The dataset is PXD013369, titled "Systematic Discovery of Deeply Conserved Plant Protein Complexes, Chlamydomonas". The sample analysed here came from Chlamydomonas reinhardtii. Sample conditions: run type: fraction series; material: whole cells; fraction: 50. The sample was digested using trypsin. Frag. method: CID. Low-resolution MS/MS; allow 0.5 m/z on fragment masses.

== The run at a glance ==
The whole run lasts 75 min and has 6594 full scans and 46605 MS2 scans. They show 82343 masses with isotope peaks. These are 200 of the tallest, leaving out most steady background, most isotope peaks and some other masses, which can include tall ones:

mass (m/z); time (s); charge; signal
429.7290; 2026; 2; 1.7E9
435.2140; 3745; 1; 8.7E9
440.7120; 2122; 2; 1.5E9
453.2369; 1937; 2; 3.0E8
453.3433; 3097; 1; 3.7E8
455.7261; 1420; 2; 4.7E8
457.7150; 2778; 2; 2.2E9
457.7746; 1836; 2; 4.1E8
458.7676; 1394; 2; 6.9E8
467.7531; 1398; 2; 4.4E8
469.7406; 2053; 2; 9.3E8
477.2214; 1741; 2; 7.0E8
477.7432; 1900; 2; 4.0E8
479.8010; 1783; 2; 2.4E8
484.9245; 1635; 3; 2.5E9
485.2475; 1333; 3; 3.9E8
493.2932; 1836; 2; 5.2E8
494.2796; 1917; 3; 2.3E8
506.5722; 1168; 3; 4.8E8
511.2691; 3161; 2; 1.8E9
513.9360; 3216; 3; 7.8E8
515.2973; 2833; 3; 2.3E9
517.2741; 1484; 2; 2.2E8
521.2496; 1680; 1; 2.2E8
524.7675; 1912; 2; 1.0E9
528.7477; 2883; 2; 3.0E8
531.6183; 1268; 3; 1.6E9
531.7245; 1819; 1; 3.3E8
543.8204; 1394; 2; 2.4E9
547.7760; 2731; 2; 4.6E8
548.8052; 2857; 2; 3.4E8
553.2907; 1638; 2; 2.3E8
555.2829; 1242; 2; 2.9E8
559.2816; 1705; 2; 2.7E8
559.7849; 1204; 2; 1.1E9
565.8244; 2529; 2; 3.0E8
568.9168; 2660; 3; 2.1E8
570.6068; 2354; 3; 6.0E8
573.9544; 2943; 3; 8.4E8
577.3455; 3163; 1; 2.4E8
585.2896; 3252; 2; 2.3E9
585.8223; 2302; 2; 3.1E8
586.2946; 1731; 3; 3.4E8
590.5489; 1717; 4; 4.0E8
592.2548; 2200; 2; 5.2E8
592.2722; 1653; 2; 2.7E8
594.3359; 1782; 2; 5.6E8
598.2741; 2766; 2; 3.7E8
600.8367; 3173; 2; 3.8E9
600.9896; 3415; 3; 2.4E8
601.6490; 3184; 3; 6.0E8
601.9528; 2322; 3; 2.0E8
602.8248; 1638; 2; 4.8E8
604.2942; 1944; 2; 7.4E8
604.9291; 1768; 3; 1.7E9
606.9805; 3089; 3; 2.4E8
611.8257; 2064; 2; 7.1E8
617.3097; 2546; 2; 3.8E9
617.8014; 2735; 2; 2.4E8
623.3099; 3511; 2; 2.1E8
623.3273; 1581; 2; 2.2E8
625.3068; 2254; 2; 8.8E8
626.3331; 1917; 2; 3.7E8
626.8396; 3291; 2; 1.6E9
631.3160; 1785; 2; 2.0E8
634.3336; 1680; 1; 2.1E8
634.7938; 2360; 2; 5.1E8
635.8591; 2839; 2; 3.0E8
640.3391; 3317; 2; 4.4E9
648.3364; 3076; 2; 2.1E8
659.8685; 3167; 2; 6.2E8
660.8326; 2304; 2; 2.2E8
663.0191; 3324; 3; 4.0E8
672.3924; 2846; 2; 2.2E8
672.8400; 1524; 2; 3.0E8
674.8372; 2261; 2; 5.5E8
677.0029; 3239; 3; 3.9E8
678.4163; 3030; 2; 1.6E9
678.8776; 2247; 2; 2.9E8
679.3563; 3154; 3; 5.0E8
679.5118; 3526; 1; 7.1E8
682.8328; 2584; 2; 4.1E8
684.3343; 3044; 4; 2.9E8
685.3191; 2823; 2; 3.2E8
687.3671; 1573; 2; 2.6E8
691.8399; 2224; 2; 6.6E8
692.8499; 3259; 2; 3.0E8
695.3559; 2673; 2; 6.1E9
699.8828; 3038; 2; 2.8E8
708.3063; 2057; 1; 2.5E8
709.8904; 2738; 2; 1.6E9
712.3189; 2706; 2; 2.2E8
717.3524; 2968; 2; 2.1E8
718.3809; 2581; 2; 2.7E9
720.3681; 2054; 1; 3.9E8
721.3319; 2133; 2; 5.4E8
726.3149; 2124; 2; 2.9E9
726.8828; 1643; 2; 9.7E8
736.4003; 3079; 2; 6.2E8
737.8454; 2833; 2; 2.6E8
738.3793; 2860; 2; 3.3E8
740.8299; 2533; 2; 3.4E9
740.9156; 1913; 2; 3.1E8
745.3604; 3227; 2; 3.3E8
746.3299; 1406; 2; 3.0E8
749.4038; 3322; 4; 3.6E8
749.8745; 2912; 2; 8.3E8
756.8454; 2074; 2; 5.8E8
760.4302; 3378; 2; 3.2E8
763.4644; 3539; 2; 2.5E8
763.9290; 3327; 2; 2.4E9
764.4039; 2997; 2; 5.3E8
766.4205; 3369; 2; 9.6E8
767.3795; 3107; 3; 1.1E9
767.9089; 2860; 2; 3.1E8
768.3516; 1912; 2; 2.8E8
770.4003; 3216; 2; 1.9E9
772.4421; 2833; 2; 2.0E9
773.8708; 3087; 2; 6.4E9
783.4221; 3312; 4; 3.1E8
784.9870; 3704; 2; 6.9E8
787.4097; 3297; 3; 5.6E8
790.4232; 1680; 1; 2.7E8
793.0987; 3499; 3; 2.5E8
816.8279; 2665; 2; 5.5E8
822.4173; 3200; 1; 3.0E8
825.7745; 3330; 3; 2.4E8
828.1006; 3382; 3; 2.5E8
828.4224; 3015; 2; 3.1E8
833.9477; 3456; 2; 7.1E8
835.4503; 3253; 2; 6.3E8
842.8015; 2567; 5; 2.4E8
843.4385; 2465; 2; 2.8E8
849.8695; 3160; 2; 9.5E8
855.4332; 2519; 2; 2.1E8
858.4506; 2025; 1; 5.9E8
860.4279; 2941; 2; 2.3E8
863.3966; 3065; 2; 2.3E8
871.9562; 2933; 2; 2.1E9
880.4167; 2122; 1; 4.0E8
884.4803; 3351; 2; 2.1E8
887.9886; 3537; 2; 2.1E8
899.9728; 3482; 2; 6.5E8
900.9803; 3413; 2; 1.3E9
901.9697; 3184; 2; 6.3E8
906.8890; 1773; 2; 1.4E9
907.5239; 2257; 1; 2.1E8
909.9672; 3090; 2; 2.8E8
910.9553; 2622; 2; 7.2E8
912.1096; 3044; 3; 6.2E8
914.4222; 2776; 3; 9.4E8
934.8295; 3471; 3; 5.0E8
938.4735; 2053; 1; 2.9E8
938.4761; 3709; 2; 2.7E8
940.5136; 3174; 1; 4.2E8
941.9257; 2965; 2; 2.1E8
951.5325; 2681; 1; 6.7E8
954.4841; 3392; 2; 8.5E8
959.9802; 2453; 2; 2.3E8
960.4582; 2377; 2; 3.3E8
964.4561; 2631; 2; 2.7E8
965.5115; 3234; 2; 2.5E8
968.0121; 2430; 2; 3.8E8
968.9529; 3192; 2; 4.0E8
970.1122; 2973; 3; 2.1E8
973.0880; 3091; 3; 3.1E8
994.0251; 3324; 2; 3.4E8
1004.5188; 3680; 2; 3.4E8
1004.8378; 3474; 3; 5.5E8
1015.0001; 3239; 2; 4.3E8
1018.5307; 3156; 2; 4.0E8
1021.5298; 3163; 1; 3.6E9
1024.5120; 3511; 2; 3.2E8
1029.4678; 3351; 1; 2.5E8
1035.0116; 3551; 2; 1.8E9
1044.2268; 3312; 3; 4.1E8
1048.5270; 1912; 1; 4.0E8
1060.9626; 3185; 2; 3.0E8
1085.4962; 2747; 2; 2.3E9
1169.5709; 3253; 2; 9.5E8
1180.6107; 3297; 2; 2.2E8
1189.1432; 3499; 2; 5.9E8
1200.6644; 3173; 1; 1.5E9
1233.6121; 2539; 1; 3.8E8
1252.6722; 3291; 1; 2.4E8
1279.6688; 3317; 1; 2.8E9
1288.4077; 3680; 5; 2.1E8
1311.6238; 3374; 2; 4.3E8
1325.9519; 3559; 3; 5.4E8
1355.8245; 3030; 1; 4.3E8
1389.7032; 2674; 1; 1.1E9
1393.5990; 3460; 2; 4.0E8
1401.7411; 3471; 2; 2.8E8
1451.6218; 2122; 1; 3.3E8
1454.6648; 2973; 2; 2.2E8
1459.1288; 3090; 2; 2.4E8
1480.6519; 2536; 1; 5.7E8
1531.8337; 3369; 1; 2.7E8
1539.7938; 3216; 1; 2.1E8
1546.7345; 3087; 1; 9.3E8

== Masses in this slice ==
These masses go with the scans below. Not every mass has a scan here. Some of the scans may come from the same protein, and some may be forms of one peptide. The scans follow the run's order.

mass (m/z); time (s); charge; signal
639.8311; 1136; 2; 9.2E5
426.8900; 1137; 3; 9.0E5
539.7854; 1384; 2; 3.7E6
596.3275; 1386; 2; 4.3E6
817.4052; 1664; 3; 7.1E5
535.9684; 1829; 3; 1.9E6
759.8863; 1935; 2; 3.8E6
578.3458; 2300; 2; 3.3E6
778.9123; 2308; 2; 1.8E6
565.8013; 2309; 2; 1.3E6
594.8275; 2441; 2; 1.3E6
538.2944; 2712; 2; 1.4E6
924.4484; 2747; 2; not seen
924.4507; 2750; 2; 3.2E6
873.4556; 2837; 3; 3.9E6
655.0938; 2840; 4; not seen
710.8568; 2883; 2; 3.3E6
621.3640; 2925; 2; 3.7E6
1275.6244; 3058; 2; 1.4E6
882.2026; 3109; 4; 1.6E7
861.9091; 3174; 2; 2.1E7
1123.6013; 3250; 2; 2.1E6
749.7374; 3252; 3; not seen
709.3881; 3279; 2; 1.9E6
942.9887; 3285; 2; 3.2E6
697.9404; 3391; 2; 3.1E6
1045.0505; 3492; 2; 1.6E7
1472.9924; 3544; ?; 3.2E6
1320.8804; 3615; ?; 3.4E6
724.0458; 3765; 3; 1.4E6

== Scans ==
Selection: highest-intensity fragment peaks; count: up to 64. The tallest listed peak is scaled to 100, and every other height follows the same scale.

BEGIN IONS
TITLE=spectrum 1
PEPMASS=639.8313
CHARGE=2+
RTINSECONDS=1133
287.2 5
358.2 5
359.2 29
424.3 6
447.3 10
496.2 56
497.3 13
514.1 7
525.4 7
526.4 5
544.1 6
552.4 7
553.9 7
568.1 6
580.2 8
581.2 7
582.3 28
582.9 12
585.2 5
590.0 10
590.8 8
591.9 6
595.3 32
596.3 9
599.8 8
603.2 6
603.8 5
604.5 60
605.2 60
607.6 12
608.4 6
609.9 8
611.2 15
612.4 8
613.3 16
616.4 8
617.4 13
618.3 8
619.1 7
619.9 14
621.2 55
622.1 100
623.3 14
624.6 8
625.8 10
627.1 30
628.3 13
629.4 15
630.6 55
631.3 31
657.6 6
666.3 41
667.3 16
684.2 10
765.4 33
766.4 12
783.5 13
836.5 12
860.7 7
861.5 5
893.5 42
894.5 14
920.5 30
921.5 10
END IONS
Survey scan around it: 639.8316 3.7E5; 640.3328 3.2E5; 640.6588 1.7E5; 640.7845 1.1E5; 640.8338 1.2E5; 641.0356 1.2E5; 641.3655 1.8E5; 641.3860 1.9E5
Best hit: DGGGVGAVAVHPSR (very high)
Source protein: Cilia- and flagella-associated protein 44 (CFAP44, A8J1V4)
Ions assigned: {"359.2": "y3+", "496.2": "y4+", "595.3": "y5+", "666.3": "y6+", "765.4": "y7+", "836.5": "y8+", "893.5": "y9+", "447.3": "y9++", "525.4": "y11++", "553.9": "y12++", "582.3": "y13++", "287.2": "b4+", "514.1": "b7+", "613.3": "b8+", "684.2": "b9+", "783.5": "b10+", "920.5": "b11+", "358.2": "a5+", "630.6": "parent-H2O++", "497.3": "y4+ iso1", "596.3": "y5+ iso1", "667.3": "y6+ iso1", "766.4": "y7+ iso1", "894.5": "y9+ iso1", "921.5": "b11+ iso1"}

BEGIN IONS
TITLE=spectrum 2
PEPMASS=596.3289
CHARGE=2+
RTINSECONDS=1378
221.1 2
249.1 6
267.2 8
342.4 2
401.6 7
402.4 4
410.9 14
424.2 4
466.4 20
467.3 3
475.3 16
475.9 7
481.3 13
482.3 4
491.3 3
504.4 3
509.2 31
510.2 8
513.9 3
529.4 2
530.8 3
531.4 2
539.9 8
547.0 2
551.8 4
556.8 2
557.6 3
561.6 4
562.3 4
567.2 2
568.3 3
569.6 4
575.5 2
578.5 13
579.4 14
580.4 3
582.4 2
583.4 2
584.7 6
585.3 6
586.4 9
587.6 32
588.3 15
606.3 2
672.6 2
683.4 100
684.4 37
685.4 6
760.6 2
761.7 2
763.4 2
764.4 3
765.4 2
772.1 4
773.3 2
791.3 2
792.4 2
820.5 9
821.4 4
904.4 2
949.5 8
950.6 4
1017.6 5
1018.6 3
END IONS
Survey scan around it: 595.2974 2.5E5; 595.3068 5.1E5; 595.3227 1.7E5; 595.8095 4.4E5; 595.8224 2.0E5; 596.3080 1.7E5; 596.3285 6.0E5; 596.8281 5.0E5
Best hit: LEEHPGQLLR (very high)
Source protein: Uncharacterized protein (CHLRE_14g628350v5, A8IV05)
Ions assigned: {"529.4": "y4+", "586.4": "y5+", "683.4": "y6+", "820.5": "y7+", "410.9": "y7++", "949.5": "y8+", "475.3": "y8++", "539.9": "y9++", "509.2": "b4+", "606.3": "b5+", "904.4": "b8+", "1017.6": "b9+", "568.3": "y5-H2O+", "466.4": "y8-H2O++", "491.3": "b4-H2O+", "481.3": "a4+", "587.6": "parent-H2O++", "510.2": "b4+ iso1", "684.4": "y6+ iso1", "821.4": "y7+ iso1", "950.6": "y8+ iso1", "1018.6": "b9+ iso1"}

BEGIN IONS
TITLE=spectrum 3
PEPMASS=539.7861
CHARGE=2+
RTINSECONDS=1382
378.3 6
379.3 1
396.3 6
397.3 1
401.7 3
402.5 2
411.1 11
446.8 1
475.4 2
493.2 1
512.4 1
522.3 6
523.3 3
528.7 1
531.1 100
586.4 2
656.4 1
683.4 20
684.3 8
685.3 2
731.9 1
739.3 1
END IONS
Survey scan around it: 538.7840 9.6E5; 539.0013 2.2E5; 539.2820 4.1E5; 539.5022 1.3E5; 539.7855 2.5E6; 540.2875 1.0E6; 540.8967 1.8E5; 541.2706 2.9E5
Relative to scan 2, the neutral mass is about 113.09 Da lighter. Shared peaks include scan 2's y6+ and y7++. Moved by the same mass: scan 2's b4+ to 396.3 (b3+ here).
Best hit: EEHPGQLLR (very high)
Source protein: Uncharacterized protein (CHLRE_14g628350v5, A8IV05)
Ions assigned: {"683.4": "y6+", "411.1": "y7++", "396.3": "b3+", "378.3": "b3-H2O+", "522.3": "a5+", "531.1": "parent-H2O++", "379.3": "b3-H2O+ iso1", "397.3": "b3+ iso1", "684.3": "y6+ iso1"}

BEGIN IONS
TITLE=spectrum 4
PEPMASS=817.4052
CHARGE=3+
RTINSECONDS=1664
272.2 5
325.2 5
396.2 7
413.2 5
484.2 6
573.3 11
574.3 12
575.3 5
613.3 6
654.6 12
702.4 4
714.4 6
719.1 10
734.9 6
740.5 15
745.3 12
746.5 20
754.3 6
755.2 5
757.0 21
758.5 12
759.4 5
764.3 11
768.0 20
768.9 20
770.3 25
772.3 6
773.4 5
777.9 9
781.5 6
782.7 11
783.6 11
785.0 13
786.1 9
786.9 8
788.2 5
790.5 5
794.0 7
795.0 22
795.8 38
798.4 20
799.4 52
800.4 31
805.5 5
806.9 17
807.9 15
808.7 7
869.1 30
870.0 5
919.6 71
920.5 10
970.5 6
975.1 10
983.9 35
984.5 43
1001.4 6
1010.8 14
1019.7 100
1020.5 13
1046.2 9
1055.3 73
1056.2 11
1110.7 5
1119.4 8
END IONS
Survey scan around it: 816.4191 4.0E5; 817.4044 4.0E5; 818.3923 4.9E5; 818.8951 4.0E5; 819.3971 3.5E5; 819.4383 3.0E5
Best hit: AAAQAAETDGGAEPAAEEPEKPVLK (high)
Source protein: Coiled-coil domain-containing protein 12 (CHLRE_12g518300v5, A8J673)
Ions assigned: {"654.6": "y12++", "719.1": "y13++", "754.3": "y14++", "869.1": "y17++", "919.6": "y18++", "983.9": "y19++", "1019.7": "y20++", "1055.3": "y21++", "1119.4": "y22++", "770.3": "y23+++", "794.0": "y24+++", "413.2": "b5+", "484.2": "b6+", "613.3": "b7+", "714.4": "b8+", "975.1": "y19-H2O++", "325.2": "b4-NH3+", "396.2": "b5-NH3+"}

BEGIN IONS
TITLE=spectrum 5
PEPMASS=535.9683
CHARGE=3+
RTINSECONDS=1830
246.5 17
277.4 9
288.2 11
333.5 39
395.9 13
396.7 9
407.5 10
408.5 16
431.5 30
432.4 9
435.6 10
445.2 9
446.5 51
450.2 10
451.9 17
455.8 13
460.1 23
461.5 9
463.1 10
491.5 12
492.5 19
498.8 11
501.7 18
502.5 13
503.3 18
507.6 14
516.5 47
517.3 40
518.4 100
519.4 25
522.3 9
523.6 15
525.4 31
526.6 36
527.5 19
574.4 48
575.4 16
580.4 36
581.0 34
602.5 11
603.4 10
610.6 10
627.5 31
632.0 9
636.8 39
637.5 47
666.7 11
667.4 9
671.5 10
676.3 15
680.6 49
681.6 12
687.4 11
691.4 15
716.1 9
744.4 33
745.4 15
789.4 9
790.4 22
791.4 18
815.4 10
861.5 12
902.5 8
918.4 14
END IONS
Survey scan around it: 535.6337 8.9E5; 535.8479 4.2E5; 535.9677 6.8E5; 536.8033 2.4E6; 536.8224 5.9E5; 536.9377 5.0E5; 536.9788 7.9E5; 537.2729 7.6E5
Best hit: VASHPAGAVAGLQLSAR with an M+1 precursor (very high)
Source protein: Cilia- and flagella-associated protein 44 (CFAP44, A8J1V4)
Ions assigned: {"246.5": "y2+", "333.5": "y3+", "446.5": "y4+", "574.4": "y5+", "687.4": "y6+", "744.4": "y7+", "408.5": "y8++", "492.5": "b5+", "691.4": "b8+", "395.9": "b9++", "431.5": "b10++", "460.1": "b11++", "516.5": "b12++", "580.4": "b13++", "636.8": "b14++", "680.6": "b15++", "716.1": "b16++", "602.5": "b7-H2O+", "575.4": "y5+ iso1", "745.4": "y7+ iso1"}

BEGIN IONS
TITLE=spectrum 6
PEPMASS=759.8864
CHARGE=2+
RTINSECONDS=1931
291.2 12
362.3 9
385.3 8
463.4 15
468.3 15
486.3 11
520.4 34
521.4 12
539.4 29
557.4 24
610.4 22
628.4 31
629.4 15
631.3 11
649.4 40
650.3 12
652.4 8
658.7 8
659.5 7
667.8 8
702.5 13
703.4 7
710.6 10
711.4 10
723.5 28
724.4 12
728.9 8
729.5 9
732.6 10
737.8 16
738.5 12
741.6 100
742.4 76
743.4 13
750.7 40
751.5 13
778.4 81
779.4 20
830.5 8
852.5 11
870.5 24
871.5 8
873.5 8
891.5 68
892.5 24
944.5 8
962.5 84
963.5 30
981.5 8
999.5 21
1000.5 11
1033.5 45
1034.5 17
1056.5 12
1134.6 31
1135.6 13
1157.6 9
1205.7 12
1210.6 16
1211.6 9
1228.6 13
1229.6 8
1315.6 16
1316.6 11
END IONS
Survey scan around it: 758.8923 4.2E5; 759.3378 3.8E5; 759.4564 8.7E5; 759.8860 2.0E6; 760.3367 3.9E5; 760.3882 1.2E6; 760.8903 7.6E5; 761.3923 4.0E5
Best hit: LAEATAALEEGTASGK (very high)
Source protein: Cilia- and flagella-associated protein 44 (CFAP44, A8J1V4)
Ions assigned: {"291.2": "y3+", "362.3": "y4+", "463.4": "y5+", "520.4": "y6+", "649.4": "y7+", "778.4": "y8+", "891.5": "y9+", "962.5": "y10+", "1033.5": "y11+", "1134.6": "y12+", "1205.7": "y13+", "667.8": "y14++", "385.3": "b4+", "486.3": "b5+", "557.4": "b6+", "628.4": "b7+", "741.6": "b8+", "870.5": "b9+", "999.5": "b10+", "1056.5": "b11+", "1157.6": "b12+", "1228.6": "b13+", "1315.6": "b14+", "631.3": "y7-H2O+", "873.5": "y9-H2O+", "944.5": "y10-H2O+", "468.3": "b5-H2O+", "539.4": "b6-H2O+", "610.4": "b7-H2O+", "723.5": "b8-H2O+", "852.5": "b9-H2O+", "981.5": "b10-H2O+", "1210.6": "b13-H2O+", "750.7": "parent-H2O++", "521.4": "y6+ iso1", "629.4": "b7+ iso1", "650.3": "y7+ iso1", "724.4": "b8-H2O+ iso1", "779.4": "y8+ iso1", "871.5": "b9+ iso1", "892.5": "y9+ iso1", "963.5": "y10+ iso1", "1000.5": "b10+ iso1", "1034.5": "y11+ iso1", "1135.6": "y12+ iso1", "1211.6": "b13-H2O+ iso1", "1229.6": "b13+ iso1"}

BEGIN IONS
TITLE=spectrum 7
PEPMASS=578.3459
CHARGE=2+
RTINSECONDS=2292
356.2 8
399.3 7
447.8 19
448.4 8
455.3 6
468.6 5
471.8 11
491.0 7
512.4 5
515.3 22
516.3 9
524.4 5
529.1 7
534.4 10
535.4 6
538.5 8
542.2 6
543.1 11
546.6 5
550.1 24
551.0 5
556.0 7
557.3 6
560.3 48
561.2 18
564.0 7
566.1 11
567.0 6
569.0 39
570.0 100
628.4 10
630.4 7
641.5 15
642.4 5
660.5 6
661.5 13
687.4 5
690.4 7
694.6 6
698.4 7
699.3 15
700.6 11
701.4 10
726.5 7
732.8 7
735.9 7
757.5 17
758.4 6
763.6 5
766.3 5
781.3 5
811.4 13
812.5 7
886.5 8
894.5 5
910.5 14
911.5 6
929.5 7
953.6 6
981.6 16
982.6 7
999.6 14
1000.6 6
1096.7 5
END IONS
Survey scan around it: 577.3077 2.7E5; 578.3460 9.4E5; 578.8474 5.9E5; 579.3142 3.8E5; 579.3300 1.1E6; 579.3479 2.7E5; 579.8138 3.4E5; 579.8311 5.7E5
Best hit: RLELEGLVAR (very high)
Source protein: Cilia- and flagella-associated protein 44 (CFAP44, A8J1V4)
Ions assigned: {"515.3": "y5+", "757.5": "y7+", "886.5": "y8+", "999.6": "y9+", "399.3": "b3+", "512.4": "b4+", "641.5": "b5+", "698.4": "b6+", "811.4": "b7+", "910.5": "b8+", "981.6": "b9+", "953.6": "a9+", "569.0": "parent-H2O++", "516.3": "y5+ iso1", "642.4": "b5+ iso1", "758.4": "y7+ iso1", "812.5": "b7+ iso1", "911.5": "b8+ iso1", "1000.6": "y9+ iso1"}

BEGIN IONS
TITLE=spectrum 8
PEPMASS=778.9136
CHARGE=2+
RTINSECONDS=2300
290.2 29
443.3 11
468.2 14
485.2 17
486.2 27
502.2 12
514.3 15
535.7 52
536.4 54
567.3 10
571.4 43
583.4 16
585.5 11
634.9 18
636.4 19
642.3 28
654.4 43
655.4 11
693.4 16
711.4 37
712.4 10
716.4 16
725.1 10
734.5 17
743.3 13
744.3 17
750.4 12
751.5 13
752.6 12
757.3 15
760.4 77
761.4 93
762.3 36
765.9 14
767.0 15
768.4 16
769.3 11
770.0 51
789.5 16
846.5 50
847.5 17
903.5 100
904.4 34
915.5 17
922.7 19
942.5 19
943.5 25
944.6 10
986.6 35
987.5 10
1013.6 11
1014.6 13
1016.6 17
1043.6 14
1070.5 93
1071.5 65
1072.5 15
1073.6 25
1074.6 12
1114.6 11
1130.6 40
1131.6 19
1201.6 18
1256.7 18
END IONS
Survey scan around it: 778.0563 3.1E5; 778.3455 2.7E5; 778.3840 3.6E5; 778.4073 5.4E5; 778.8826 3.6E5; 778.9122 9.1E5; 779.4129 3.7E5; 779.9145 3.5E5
Best hit: AAAAAAGGLGGFAGAAAGPK (very high)
Source protein: Cilia- and flagella-associated protein 44 (CFAP44, A8J1V4)
Ions assigned: {"443.3": "y5+", "514.3": "y6+", "571.4": "y7+", "642.3": "y8+", "789.5": "y9+", "846.5": "y10+", "903.5": "y11+", "1016.6": "y12+", "1073.6": "y13+", "1130.6": "y14+", "1201.6": "y15+", "654.4": "b9+", "711.4": "b10+", "768.4": "b11+", "915.5": "b12+", "986.6": "b13+", "1043.6": "b14+", "1114.6": "b15+", "1256.7": "b17+", "636.4": "b9-H2O+", "693.4": "b10-H2O+", "750.4": "b11-H2O+", "770.0": "parent-H2O++", "655.4": "b9+ iso1", "712.4": "b10+ iso1", "847.5": "y10+ iso1", "904.4": "y11+ iso1", "987.5": "b13+ iso1", "1074.6": "y13+ iso1", "1131.6": "y14+ iso1"}

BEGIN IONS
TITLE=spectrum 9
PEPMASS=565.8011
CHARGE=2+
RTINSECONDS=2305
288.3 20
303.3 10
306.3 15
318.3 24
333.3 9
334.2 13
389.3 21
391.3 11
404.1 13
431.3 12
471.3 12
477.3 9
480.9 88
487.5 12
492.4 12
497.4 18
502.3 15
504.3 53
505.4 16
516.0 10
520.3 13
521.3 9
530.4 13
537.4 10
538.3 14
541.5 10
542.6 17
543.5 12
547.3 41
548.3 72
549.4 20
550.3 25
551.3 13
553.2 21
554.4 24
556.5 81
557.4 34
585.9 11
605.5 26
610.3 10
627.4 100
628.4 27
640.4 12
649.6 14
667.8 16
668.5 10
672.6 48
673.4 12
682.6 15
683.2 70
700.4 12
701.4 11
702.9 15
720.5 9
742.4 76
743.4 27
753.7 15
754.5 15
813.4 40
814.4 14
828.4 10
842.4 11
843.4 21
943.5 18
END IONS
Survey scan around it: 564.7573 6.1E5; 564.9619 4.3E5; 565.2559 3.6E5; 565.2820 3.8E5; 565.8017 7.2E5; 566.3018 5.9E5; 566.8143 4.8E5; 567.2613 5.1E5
Best hit: GLFADPVQQR (very high)
Source protein: Cilia- and flagella-associated protein 44 (CFAP44, A8J1V4)
Ions assigned: {"303.3": "y2+", "431.3": "y3+", "530.4": "y4+", "627.4": "y5+", "742.4": "y6+", "813.4": "y7+", "480.9": "y8++", "318.3": "b3+", "389.3": "b4+", "504.3": "b5+", "700.4": "b7+", "828.4": "b8+", "556.5": "parent-H2O++", "505.4": "b5+ iso1", "628.4": "y5+ iso1", "743.4": "y6+ iso1", "814.4": "y7+ iso1"}

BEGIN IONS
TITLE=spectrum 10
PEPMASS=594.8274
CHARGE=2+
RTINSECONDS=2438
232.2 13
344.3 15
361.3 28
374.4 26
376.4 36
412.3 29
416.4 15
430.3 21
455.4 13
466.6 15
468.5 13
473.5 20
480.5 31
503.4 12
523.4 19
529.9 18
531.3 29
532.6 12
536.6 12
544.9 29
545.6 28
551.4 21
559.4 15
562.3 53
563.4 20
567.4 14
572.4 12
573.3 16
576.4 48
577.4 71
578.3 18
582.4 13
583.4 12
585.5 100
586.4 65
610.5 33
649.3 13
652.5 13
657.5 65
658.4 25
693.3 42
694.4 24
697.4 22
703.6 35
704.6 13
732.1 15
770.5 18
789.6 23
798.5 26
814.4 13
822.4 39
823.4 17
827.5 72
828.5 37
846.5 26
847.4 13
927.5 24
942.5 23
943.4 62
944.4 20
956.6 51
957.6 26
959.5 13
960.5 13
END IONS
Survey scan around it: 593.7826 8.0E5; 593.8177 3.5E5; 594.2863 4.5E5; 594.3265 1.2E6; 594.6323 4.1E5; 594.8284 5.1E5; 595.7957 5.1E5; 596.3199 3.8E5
Best hit: C[+57.0215]AEGLALVGVAK with an M+1 precursor (very high)
Source protein: Cilia- and flagella-associated protein 44 (CFAP44, A8J1V4)
Ions assigned: {"473.5": "y5+", "586.4": "y6+", "657.5": "y7+", "770.5": "y8+", "827.5": "y9+", "956.6": "y10+", "232.2": "b2+", "361.3": "b3+", "531.3": "b5+", "814.4": "b8+", "697.4": "b7-H2O+", "585.5": "parent-H2O++", "658.4": "y7+ iso1", "828.5": "y9+ iso1", "957.6": "y10+ iso1"}

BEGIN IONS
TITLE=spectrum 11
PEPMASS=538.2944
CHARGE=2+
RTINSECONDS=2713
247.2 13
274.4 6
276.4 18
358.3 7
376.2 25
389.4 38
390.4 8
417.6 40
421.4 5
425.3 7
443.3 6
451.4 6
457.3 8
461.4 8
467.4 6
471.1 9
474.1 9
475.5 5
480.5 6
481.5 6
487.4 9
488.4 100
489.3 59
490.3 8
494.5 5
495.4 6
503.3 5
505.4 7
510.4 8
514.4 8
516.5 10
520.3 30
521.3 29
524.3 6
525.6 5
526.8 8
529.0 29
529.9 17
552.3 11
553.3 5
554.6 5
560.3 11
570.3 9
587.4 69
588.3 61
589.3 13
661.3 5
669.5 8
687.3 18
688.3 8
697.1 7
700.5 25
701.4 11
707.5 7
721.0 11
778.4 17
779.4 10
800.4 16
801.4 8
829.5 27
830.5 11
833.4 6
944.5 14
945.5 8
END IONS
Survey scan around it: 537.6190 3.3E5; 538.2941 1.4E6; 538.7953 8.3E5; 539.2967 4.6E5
Best hit: MDELVVLTR (very high)
Source protein: Cilia- and flagella-associated protein 44 (CFAP44, A8J1V4)
Ions assigned: {"276.4": "y2+", "389.4": "y3+", "488.4": "y4+", "587.4": "y5+", "700.5": "y6+", "829.5": "y7+", "944.5": "y8+", "247.2": "b2+", "376.2": "b3+", "687.3": "b6+", "800.4": "b7+", "358.3": "b3-H2O+", "471.1": "b4-H2O+", "669.5": "b6-H2O+", "570.3": "b5-H2O+ or y5-NH3+", "390.4": "y3+ iso1", "688.3": "b6+ iso1", "701.4": "y6+ iso1", "801.4": "b7+ iso1", "830.5": "y7+ iso1", "945.5": "y8+ iso1"}

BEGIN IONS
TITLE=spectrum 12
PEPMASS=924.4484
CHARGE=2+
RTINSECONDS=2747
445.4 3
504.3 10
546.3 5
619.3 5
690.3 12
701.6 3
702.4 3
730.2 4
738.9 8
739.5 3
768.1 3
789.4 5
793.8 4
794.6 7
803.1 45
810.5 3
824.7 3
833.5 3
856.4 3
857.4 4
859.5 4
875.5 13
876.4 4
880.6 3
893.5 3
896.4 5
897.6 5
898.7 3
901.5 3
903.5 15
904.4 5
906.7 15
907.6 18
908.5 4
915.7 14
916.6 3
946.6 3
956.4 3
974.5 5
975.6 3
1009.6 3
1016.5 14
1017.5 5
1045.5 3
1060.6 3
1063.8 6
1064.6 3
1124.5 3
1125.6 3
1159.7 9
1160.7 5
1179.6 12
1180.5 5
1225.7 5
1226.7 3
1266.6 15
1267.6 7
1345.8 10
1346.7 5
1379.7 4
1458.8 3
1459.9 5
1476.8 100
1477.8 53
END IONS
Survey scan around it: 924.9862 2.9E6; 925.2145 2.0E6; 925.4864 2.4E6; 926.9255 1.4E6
Best hit: ENTAC[+57.0215]LNAVSELTAAQR (very high)
Source protein: Cilia- and flagella-associated protein 44 (CFAP44, A8J1V4)
Ions assigned: {"445.4": "y4+", "546.3": "y5+", "875.5": "y8+", "974.5": "y9+", "1045.5": "y10+", "1159.7": "y11+", "803.1": "y15++", "1060.6": "b10+", "856.4": "b8-H2O+", "915.7": "parent-H2O++", "876.4": "y8+ iso1", "975.6": "y9+ iso1", "1160.7": "y11+ iso1"}

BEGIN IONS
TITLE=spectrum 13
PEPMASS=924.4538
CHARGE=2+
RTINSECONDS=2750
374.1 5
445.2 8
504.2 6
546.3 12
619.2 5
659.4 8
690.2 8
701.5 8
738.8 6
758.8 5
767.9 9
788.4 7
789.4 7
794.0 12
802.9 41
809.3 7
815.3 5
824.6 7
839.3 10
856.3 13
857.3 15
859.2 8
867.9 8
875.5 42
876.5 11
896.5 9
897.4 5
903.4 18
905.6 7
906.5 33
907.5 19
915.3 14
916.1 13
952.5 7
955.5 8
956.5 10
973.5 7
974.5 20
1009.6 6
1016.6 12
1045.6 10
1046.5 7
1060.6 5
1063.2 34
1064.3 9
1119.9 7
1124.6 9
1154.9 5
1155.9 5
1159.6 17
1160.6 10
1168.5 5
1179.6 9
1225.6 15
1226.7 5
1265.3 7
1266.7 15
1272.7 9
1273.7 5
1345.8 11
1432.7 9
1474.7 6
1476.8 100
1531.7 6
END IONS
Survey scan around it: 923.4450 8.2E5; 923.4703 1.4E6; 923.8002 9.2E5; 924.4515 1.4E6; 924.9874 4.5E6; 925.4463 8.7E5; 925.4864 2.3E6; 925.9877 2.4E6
The same precursor as scan 12 and at about the same time. Shared peaks include that scan's b10+, y4+, y5+, y8+, y9+, y10+, y11+ and y15++.
Best hit: ENTAC[+57.0215]LNAVSELTAAQR (very high)
Source protein: Cilia- and flagella-associated protein 44 (CFAP44, A8J1V4)
Ions assigned: {"374.1": "y3+", "445.2": "y4+", "546.3": "y5+", "659.4": "y6+", "788.4": "y7+", "875.5": "y8+", "974.5": "y9+", "1045.6": "y10+", "1159.6": "y11+", "1272.7": "y12+", "1432.7": "y13+", "802.9": "y15++", "973.5": "b9+", "1060.6": "b10+", "1474.7": "b14+", "794.0": "y15-H2O++", "856.3": "b8-H2O+", "857.3": "b8-NH3+", "955.5": "b9-H2O+", "956.5": "y9-H2O+ or b9-NH3+", "915.3": "parent-H2O++", "876.5": "y8+ iso1", "1046.5": "y10+ iso1", "1160.6": "y11+ iso1", "1273.7": "y12+ iso1"}

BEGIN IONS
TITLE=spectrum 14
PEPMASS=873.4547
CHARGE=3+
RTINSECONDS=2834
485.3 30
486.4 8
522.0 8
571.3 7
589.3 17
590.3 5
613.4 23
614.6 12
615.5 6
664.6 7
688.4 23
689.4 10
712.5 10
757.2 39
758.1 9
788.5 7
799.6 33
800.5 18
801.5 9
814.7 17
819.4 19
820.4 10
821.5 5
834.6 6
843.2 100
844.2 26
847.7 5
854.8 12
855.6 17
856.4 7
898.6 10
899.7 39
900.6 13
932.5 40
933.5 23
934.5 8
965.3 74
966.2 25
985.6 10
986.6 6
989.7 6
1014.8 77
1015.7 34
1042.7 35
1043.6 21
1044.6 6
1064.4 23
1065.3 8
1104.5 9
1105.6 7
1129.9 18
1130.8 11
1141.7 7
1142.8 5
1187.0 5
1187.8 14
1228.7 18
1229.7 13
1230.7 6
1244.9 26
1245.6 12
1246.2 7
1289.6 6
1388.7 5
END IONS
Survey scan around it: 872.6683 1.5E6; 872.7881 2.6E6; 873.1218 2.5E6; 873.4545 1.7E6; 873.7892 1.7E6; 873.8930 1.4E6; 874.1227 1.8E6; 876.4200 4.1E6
Best hit: KDDMVVMIGDGQVSVGSVSVKPNVR with an M+2 precursor (very high)
Source protein: Uncharacterized protein (CHLRE_14g628350v5, A8IV05)
Ions assigned: {"485.3": "y4+", "613.4": "y5+", "712.5": "y6+", "799.6": "y7+", "898.6": "y8+", "985.6": "y9+", "1042.7": "y10+", "522.0": "y10++", "1141.7": "y11+", "1228.7": "y12+", "664.6": "y13++", "757.2": "y15++", "814.7": "y16++", "843.2": "y17++", "899.7": "y18++", "965.3": "y19++", "1014.8": "y20++", "1064.4": "y21++", "1129.9": "y22++", "1187.0": "y23++", "1244.9": "y24++", "589.3": "b5+", "688.4": "b6+", "819.4": "b7+", "932.5": "b8+", "989.7": "b9+", "1104.5": "b10+", "1289.6": "b12+", "1388.7": "b13+", "486.4": "y4+ iso1", "590.3": "b5+ iso1", "614.6": "y5+ iso1", "689.4": "b6+ iso1", "800.5": "y7+ iso1", "820.4": "b7+ iso1", "933.5": "b8+ iso1", "986.6": "y9+ iso1", "1043.6": "y10+ iso1", "1105.6": "b10+ iso1", "1142.8": "y11+ iso1", "1229.7": "y12+ iso1"}

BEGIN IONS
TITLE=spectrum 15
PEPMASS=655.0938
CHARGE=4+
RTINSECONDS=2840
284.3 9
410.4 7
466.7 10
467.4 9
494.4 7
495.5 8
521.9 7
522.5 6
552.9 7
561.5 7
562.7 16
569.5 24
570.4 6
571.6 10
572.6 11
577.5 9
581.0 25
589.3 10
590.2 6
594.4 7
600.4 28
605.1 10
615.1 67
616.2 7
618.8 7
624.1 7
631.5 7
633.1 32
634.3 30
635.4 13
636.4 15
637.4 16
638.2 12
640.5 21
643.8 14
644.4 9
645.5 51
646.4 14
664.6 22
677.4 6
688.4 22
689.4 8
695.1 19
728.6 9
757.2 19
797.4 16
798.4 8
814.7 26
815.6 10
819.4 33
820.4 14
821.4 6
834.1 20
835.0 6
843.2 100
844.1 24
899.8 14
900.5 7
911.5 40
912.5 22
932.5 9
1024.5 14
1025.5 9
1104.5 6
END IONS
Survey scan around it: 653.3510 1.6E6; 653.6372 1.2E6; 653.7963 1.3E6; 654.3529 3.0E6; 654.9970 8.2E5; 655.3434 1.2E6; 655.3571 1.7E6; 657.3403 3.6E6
Best hit: KDDMVVMIGDGQVSVGSVSVKPNVR with an M+1 precursor (high)
Source protein: Uncharacterized protein (CHLRE_14g628350v5, A8IV05)
Ions assigned: {"521.9": "y10++", "571.6": "y11++", "615.1": "y12++", "664.6": "y13++", "728.6": "y14++", "757.2": "y15++", "814.7": "y16++", "843.2": "y17++", "899.8": "y18++", "643.8": "y19+++", "589.3": "b5+", "688.4": "b6+", "819.4": "b7+", "932.5": "b8+", "466.7": "b8++", "495.5": "b9++", "1104.5": "b10+", "552.9": "b10++", "645.5": "b12++", "695.1": "b13++", "1024.5": "y10-H2O+", "636.4": "b12-H2O++", "689.4": "b6+ iso1", "820.4": "b7+ iso1", "1025.5": "y10-H2O+ iso1"}

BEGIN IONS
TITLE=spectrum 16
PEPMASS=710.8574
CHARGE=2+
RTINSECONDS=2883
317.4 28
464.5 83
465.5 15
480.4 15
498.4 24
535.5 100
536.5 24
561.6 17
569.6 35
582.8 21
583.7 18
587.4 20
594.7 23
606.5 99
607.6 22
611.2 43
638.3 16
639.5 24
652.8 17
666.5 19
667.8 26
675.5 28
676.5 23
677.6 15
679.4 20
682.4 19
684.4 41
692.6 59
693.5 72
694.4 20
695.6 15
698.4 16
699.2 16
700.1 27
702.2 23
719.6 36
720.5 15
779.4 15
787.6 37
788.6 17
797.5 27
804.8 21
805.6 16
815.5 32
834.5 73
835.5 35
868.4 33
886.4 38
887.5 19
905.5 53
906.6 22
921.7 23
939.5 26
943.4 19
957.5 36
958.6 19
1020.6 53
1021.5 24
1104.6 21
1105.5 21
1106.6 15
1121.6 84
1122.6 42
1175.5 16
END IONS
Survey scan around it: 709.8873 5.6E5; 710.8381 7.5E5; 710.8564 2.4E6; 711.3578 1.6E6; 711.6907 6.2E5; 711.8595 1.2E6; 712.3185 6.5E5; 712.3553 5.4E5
Best hit: EAVTDADLAAFAAR (very high)
Source protein: Cilia- and flagella-associated protein 44 (CFAP44, A8J1V4)
Ions assigned: {"317.4": "y3+", "464.5": "y4+", "535.5": "y5+", "606.5": "y6+", "719.6": "y7+", "834.5": "y8+", "905.5": "y9+", "1020.6": "y10+", "1121.6": "y11+", "561.6": "y11++", "611.2": "y12++", "587.4": "b6+", "815.5": "b8+", "886.4": "b9+", "957.5": "b10+", "1104.6": "b11+", "1175.5": "b12+", "684.4": "b7-H2O+", "797.5": "b8-H2O+", "939.5": "b10-H2O+", "702.2": "parent-H2O++", "465.5": "y4+ iso1", "536.5": "y5+ iso1", "607.6": "y6+ iso1", "720.5": "y7+ iso1", "835.5": "y8+ iso1", "887.5": "b9+ iso1", "906.6": "y9+ iso1", "958.6": "b10+ iso1", "1021.5": "y10+ iso1", "1122.6": "y11+ iso1"}

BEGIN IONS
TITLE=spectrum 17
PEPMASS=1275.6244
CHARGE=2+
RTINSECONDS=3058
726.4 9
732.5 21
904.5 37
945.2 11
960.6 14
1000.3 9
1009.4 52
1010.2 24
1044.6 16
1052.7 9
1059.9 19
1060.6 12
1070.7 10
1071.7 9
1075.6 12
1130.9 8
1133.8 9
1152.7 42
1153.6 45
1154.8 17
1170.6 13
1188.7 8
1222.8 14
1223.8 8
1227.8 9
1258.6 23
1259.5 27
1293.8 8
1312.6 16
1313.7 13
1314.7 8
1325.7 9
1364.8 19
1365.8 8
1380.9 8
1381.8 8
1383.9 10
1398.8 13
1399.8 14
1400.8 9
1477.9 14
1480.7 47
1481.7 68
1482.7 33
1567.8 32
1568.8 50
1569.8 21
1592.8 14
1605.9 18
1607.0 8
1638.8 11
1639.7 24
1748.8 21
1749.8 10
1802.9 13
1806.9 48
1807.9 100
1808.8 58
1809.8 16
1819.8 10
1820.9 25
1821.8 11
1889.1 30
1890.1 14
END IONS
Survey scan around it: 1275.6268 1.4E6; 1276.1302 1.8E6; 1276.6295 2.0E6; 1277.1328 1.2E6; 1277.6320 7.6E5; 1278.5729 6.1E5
Best hit: ITAFTPLPAASPAC[+57.0215]PGGAMTAATGYR (high)
Source protein: Cilia- and flagella-associated protein 44 (CFAP44, A8J1V4)
Ions assigned: {"1152.7": "y12+", "1312.6": "y13+", "1383.9": "y14+", "1480.7": "y15+", "1567.8": "y16+", "1638.8": "y17+", "1806.9": "y19+", "960.6": "y20++", "1009.4": "y21++", "1070.7": "b11+", "1398.8": "b14+", "726.4": "b7-H2O+", "1052.7": "b11-H2O+", "1380.9": "b14-H2O+", "1477.9": "b15-H2O+", "1313.7": "y13+ iso1", "1399.8": "b14+ iso1"}

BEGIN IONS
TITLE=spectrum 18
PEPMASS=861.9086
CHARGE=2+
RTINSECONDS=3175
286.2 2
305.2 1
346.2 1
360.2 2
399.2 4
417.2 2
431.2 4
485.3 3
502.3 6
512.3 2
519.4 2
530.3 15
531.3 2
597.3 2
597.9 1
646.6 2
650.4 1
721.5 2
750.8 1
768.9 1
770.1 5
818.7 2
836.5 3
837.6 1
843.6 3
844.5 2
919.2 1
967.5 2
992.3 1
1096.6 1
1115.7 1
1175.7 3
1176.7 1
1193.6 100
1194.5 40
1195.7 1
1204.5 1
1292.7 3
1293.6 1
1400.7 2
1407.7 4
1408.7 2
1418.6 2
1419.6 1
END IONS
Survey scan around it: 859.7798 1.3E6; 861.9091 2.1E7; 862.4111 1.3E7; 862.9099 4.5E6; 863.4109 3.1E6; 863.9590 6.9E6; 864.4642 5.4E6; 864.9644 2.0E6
Best hit: ALMDVPEMDAMTIGTK (very high)
Source protein: Uncharacterized protein (CHLRE_14g628350v5, A8IV05)
Ions assigned: {"305.2": "y3+", "650.4": "y6+", "836.5": "y8+", "1193.6": "y11+", "597.3": "y11++", "1292.7": "y12+", "1407.7": "y13+", "770.1": "y14++", "431.2": "b4+", "530.3": "b5+", "1204.5": "b11+", "1418.6": "b13+", "1175.7": "y11-H2O+", "512.3": "b5-H2O+", "1400.7": "b13-H2O+", "531.3": "b5+ iso1", "837.6": "y8+ iso1", "1176.7": "y11-H2O+ iso1", "1194.5": "y11+ iso1", "1293.6": "y12+ iso1", "1408.7": "y13+ iso1", "1419.6": "b13+ iso1"}

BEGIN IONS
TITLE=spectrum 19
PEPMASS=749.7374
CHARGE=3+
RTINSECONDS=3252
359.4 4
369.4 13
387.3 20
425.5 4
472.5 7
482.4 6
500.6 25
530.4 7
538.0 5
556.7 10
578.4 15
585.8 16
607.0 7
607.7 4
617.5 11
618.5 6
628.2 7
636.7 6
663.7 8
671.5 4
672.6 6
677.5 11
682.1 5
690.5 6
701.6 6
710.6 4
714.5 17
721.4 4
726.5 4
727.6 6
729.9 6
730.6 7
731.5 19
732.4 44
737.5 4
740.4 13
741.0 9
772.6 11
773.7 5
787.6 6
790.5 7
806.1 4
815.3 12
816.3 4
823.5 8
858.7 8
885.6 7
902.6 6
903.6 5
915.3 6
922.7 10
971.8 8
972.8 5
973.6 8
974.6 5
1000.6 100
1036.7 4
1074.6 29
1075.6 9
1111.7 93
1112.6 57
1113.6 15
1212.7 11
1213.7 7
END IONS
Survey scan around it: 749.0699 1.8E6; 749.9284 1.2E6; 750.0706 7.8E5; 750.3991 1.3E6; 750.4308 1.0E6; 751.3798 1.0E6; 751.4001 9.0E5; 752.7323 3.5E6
Best hit: RIGEGVVAGFAGSAADGLSLLER with an M+2 precursor (high)
Source protein: Uncharacterized protein (CHLRE_14g628350v5, A8IV05)
Ions assigned: {"530.4": "y4+", "617.5": "y5+", "730.6": "y6+", "787.6": "y7+", "902.6": "y8+", "973.6": "y9+", "732.4": "y15++", "672.6": "b15++", "729.9": "b16++", "815.3": "b18++", "971.8": "b21++", "585.8": "y12-H2O++", "858.7": "b19++ or y18-NH3++", "618.5": "y5+ iso1", "974.6": "y9+ iso1"}

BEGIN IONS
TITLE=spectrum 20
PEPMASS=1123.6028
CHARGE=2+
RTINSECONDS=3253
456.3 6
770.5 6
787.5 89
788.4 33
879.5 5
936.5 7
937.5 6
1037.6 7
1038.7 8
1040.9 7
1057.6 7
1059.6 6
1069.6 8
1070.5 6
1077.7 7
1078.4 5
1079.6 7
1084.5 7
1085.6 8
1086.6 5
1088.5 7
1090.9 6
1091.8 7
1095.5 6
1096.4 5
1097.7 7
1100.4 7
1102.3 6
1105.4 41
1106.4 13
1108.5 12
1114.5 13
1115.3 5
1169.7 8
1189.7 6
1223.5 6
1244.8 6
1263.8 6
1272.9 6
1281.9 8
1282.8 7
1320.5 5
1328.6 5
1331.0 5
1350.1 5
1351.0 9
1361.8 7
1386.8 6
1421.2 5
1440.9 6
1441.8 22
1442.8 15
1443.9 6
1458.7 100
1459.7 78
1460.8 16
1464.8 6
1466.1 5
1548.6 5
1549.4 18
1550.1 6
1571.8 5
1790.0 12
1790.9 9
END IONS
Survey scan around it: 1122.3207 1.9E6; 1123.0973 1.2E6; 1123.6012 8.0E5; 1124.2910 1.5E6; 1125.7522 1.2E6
Best hit: RIGEGVVAGFAGSAADGLSLLER with an M+1 precursor (low)
Source protein: Uncharacterized protein (CHLRE_14g628350v5, A8IV05), if the peptide is right
Ions assigned: {"787.5": "y7+", "1790.0": "y19+", "456.3": "b4+", "1057.6": "b11+", "1458.7": "b16+", "770.5": "y7-NH3+", "1441.8": "b16-NH3+", "788.4": "y7+ iso1", "1442.8": "b16-NH3+ iso1", "1459.7": "b16+ iso1", "1790.9": "y19+ iso1"}

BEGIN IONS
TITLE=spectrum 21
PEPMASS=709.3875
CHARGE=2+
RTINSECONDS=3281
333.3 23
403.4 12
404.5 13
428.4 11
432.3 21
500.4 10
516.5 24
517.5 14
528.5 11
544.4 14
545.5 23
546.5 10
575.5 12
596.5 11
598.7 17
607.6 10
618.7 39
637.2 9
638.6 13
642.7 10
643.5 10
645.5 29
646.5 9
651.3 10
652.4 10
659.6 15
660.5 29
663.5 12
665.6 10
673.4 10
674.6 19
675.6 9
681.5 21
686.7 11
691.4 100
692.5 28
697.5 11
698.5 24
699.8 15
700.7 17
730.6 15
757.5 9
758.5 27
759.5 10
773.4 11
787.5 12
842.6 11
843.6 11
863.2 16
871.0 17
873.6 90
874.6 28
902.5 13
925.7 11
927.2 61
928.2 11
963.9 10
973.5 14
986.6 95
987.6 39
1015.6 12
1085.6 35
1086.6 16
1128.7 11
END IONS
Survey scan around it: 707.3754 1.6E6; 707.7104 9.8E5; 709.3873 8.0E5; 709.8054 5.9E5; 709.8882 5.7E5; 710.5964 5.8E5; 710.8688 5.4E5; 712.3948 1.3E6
Best hit: FGQVIDLELLDR (very high)
Source protein: Cilia- and flagella-associated protein 44 (CFAP44, A8J1V4)
Ions assigned: {"403.4": "y3+", "516.5": "y4+", "645.5": "y5+", "758.5": "y6+", "873.6": "y7+", "986.6": "y8+", "1085.6": "y9+", "607.6": "y10++", "333.3": "b3+", "432.3": "b4+", "545.5": "b5+", "660.5": "b6+", "773.4": "b7+", "902.5": "b8+", "1015.6": "b9+", "1128.7": "b10+", "700.7": "parent-H2O++", "546.5": "b5+ iso1", "646.5": "y5+ iso1", "759.5": "y6+ iso1", "874.6": "y7+ iso1", "987.6": "y8+ iso1", "1086.6": "y9+ iso1"}

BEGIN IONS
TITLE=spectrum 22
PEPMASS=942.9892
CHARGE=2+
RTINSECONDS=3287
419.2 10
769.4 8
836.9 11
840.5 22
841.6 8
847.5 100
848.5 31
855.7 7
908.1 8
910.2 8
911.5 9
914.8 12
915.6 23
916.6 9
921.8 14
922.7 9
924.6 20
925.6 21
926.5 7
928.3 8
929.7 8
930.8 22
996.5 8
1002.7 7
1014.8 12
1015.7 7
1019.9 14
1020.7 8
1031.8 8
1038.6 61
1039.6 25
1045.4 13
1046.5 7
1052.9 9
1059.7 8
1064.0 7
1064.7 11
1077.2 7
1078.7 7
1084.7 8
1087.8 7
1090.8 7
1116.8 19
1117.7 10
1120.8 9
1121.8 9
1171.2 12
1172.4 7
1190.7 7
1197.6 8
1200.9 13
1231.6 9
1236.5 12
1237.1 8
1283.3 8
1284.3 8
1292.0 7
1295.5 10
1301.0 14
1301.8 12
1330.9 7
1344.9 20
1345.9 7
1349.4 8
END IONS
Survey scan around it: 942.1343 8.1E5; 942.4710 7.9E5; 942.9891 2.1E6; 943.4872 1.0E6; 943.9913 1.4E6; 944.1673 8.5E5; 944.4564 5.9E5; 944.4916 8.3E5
Best hit: AAVVAELDAVVPESDPFR (high)
Source protein: Cilia- and flagella-associated protein 44 (CFAP44, A8J1V4)
Ions assigned: {"419.2": "y3+", "847.5": "y7+", "1045.4": "y9+", "1116.8": "y10+", "1231.6": "y11+", "1344.9": "y12+", "769.4": "b8+", "840.5": "b9+", "1038.6": "b11+", "841.6": "b9+ iso1", "848.5": "y7+ iso1", "1039.6": "b11+ iso1", "1046.5": "y9+ iso1", "1345.9": "y12+ iso1"}

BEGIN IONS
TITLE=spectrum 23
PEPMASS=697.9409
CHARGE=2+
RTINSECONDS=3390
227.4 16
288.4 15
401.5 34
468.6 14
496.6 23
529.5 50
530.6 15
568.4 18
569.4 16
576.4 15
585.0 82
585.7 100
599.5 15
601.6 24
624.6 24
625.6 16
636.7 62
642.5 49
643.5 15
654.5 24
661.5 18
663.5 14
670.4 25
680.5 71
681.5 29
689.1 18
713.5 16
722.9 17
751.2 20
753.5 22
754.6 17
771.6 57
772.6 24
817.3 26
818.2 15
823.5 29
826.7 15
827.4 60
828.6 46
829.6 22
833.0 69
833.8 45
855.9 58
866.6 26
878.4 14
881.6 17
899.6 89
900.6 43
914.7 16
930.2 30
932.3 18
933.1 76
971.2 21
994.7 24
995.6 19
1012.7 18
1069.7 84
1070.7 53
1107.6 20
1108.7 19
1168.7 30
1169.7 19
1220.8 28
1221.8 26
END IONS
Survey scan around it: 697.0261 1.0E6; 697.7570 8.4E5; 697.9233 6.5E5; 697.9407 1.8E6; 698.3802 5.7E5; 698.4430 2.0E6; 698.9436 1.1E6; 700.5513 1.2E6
Best hit: LLVGLQELQLLR (very high)
Source protein: Cilia- and flagella-associated protein 44 (CFAP44, A8J1V4)
Ions assigned: {"288.4": "y2+", "401.5": "y3+", "529.5": "y4+", "642.5": "y5+", "771.6": "y6+", "899.6": "y7+", "1012.7": "y8+", "1069.7": "y9+", "1168.7": "y10+", "585.0": "y10++", "753.5": "b7+", "866.6": "b8+", "994.7": "b9+", "1107.6": "b10+", "1220.8": "b11+", "881.6": "y7-H2O+", "624.6": "b6+ or y5-H2O+", "689.1": "parent-H2O++", "530.6": "y4+ iso1", "643.5": "y5+ iso1", "772.6": "y6+ iso1", "900.6": "y7+ iso1", "1070.7": "y9+ iso1", "1169.7": "y10+ iso1", "1221.8": "b11+ iso1"}

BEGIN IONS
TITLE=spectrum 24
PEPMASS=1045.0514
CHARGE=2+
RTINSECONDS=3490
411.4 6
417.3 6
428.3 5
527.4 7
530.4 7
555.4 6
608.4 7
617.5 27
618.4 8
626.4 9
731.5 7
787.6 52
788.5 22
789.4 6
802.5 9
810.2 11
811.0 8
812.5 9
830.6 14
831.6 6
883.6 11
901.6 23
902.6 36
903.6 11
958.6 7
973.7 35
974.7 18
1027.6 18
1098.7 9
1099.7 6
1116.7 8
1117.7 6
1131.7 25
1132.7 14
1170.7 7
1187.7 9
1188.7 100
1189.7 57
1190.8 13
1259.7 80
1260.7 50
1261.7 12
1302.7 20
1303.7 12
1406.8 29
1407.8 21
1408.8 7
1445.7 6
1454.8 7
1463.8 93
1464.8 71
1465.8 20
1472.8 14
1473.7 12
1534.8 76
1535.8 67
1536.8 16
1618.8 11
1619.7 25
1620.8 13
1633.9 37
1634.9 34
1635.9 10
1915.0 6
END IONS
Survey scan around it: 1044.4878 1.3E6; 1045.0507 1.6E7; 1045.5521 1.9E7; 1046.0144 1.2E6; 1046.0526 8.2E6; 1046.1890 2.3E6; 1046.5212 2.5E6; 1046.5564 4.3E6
Best hit: IGEGVVAGFAGSAADGLSLLER (very high)
Source protein: Uncharacterized protein (CHLRE_14g628350v5, A8IV05)
Ions assigned: {"417.3": "y3+", "530.4": "y4+", "617.5": "y5+", "787.6": "y7+", "902.6": "y8+", "973.7": "y9+", "1131.7": "y11+", "1188.7": "y12+", "1259.7": "y13+", "1406.8": "y14+", "1463.8": "y15+", "1534.8": "y16+", "1633.9": "y17+", "555.4": "b6+", "626.4": "b7+", "830.6": "b9+", "901.6": "b10+", "958.6": "b11+", "1116.7": "b13+", "1187.7": "b14+", "1302.7": "b15+", "1472.8": "b17+", "1915.0": "b21+", "1170.7": "y12-H2O+", "1445.7": "y15-H2O+", "608.4": "b7-H2O+", "812.5": "b9-H2O+", "883.6": "b10-H2O+", "1098.7": "b13-H2O+", "1454.8": "b17-H2O+", "428.3": "a5+", "527.4": "a6+", "802.5": "a9+", "1027.6": "b12-H2O+ or y10-NH3+", "618.4": "y5+ iso1", "788.5": "y7+ iso1", "831.6": "b9+ iso1", "903.6": "y8+ iso1", "974.7": "y9+ iso1", "1117.7": "b13+ iso1", "1132.7": "y11+ iso1", "1189.7": "y12+ iso1", "1260.7": "y13+ iso1", "1303.7": "b15+ iso1", "1407.8": "y14+ iso1", "1464.8": "y15+ iso1", "1473.7": "b17+ iso1", "1535.8": "y16+ iso1", "1634.9": "y17+ iso1"}

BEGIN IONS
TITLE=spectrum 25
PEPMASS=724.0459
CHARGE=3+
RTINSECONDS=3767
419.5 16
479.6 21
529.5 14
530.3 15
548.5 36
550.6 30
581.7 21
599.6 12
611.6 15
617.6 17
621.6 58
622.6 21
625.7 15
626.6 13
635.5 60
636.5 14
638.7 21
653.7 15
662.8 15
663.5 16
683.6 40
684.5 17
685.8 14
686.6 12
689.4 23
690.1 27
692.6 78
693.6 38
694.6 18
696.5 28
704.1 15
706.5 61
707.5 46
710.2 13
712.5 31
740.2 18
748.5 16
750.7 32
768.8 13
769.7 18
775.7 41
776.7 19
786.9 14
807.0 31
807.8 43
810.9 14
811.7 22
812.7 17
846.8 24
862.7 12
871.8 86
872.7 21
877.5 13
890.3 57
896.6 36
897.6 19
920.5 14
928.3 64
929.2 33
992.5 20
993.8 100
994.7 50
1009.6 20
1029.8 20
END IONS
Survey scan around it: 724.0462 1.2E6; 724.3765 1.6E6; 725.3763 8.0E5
Best hit: LAMLELEEALHDIAAAFNAK (very high)
Source protein: Cilia- and flagella-associated protein 44 (CFAP44, A8J1V4)
Ions assigned: {"479.6": "y4+", "550.6": "y5+", "692.6": "y7+", "529.5": "y10++", "750.7": "y14++", "807.0": "y15++", "871.8": "y16++", "928.3": "y17++", "993.8": "y18++", "683.6": "b12++", "740.2": "b13++", "775.7": "b14++", "846.8": "b16++", "548.5": "b10-H2O++", "621.6": "y6+ or y12++", "693.6": "y7+ iso1"}

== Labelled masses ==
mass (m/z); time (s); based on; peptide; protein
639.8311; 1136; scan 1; DGGGVGAVAVHPSR; CFAP44
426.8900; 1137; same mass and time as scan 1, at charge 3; DGGGVGAVAVHPSR; CFAP44
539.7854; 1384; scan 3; EEHPGQLLR; Uncharacterized protein (A8IV05)
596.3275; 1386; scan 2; LEEHPGQLLR; Uncharacterized protein (A8IV05)
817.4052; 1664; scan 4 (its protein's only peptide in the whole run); AAAQAAETDGGAEPAAEEPEKPVLK; Coiled-coil domain-containing protein 12 (A8J673) (rests on one peptide)
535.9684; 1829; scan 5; VASHPAGAVAGLQLSAR with an M+1 precursor; CFAP44
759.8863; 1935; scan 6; LAEATAALEEGTASGK; CFAP44
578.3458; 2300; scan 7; RLELEGLVAR; CFAP44
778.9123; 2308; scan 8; AAAAAAGGLGGFAGAAAGPK; CFAP44
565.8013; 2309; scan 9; GLFADPVQQR; CFAP44
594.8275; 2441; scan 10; C[+57.0215]AEGLALVGVAK with an M+1 precursor; CFAP44
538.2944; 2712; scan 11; MDELVVLTR; CFAP44
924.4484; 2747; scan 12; ENTAC[+57.0215]LNAVSELTAAQR; CFAP44
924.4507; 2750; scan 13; ENTAC[+57.0215]LNAVSELTAAQR; CFAP44
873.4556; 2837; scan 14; KDDMVVMIGDGQVSVGSVSVKPNVR with an M+2 precursor; Uncharacterized protein (A8IV05)
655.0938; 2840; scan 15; KDDMVVMIGDGQVSVGSVSVKPNVR with an M+1 precursor; Uncharacterized protein (A8IV05)
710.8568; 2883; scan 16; EAVTDADLAAFAAR; CFAP44
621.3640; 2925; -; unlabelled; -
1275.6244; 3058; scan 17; ITAFTPLPAASPAC[+57.0215]PGGAMTAATGYR; CFAP44
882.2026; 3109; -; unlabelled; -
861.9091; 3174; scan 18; ALMDVPEMDAMTIGTK; Uncharacterized protein (A8IV05)
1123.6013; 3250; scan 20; RIGEGVVAGFAGSAADGLSLLER with an M+1 precursor (uncertain); Uncharacterized protein (A8IV05), if the peptide is right
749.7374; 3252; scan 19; RIGEGVVAGFAGSAADGLSLLER with an M+2 precursor; Uncharacterized protein (A8IV05)
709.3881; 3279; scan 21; FGQVIDLELLDR; CFAP44
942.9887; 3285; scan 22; AAVVAELDAVVPESDPFR; CFAP44
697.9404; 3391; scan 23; LLVGLQELQLLR; CFAP44
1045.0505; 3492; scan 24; IGEGVVAGFAGSAADGLSLLER; Uncharacterized protein (A8IV05)
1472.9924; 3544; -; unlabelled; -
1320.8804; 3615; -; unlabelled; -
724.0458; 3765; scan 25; LAMLELEEALHDIAAAFNAK; CFAP44

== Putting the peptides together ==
- Scans 1, 5, 6, 7, 8, 9, 10, 11, 12, 13, 16, 17, 21, 22, 23 and 25: 15 peptides of Cilia- and flagella-associated protein 44 (CFAP44, A8J1V4). These scans cover residues 65-78, 358-374, 407-432, 442-453, 1008-1023, 1095-1114, 1181-1194, 1202-1221, 1334-1345, 1383-1392, 1394-1411, 1631-1642, 1678-1703 and 1715-1724 of its 1764 residues.
- Scans 2, 3, 14, 15, 18, 19 and 24: 6 peptides of Uncharacterized protein (CHLRE_14g628350v5, A8IV05). These scans cover residues 62-86, 90-112, 117-126 and 188-203 of its 248 residues. Scan 20 may belong here too.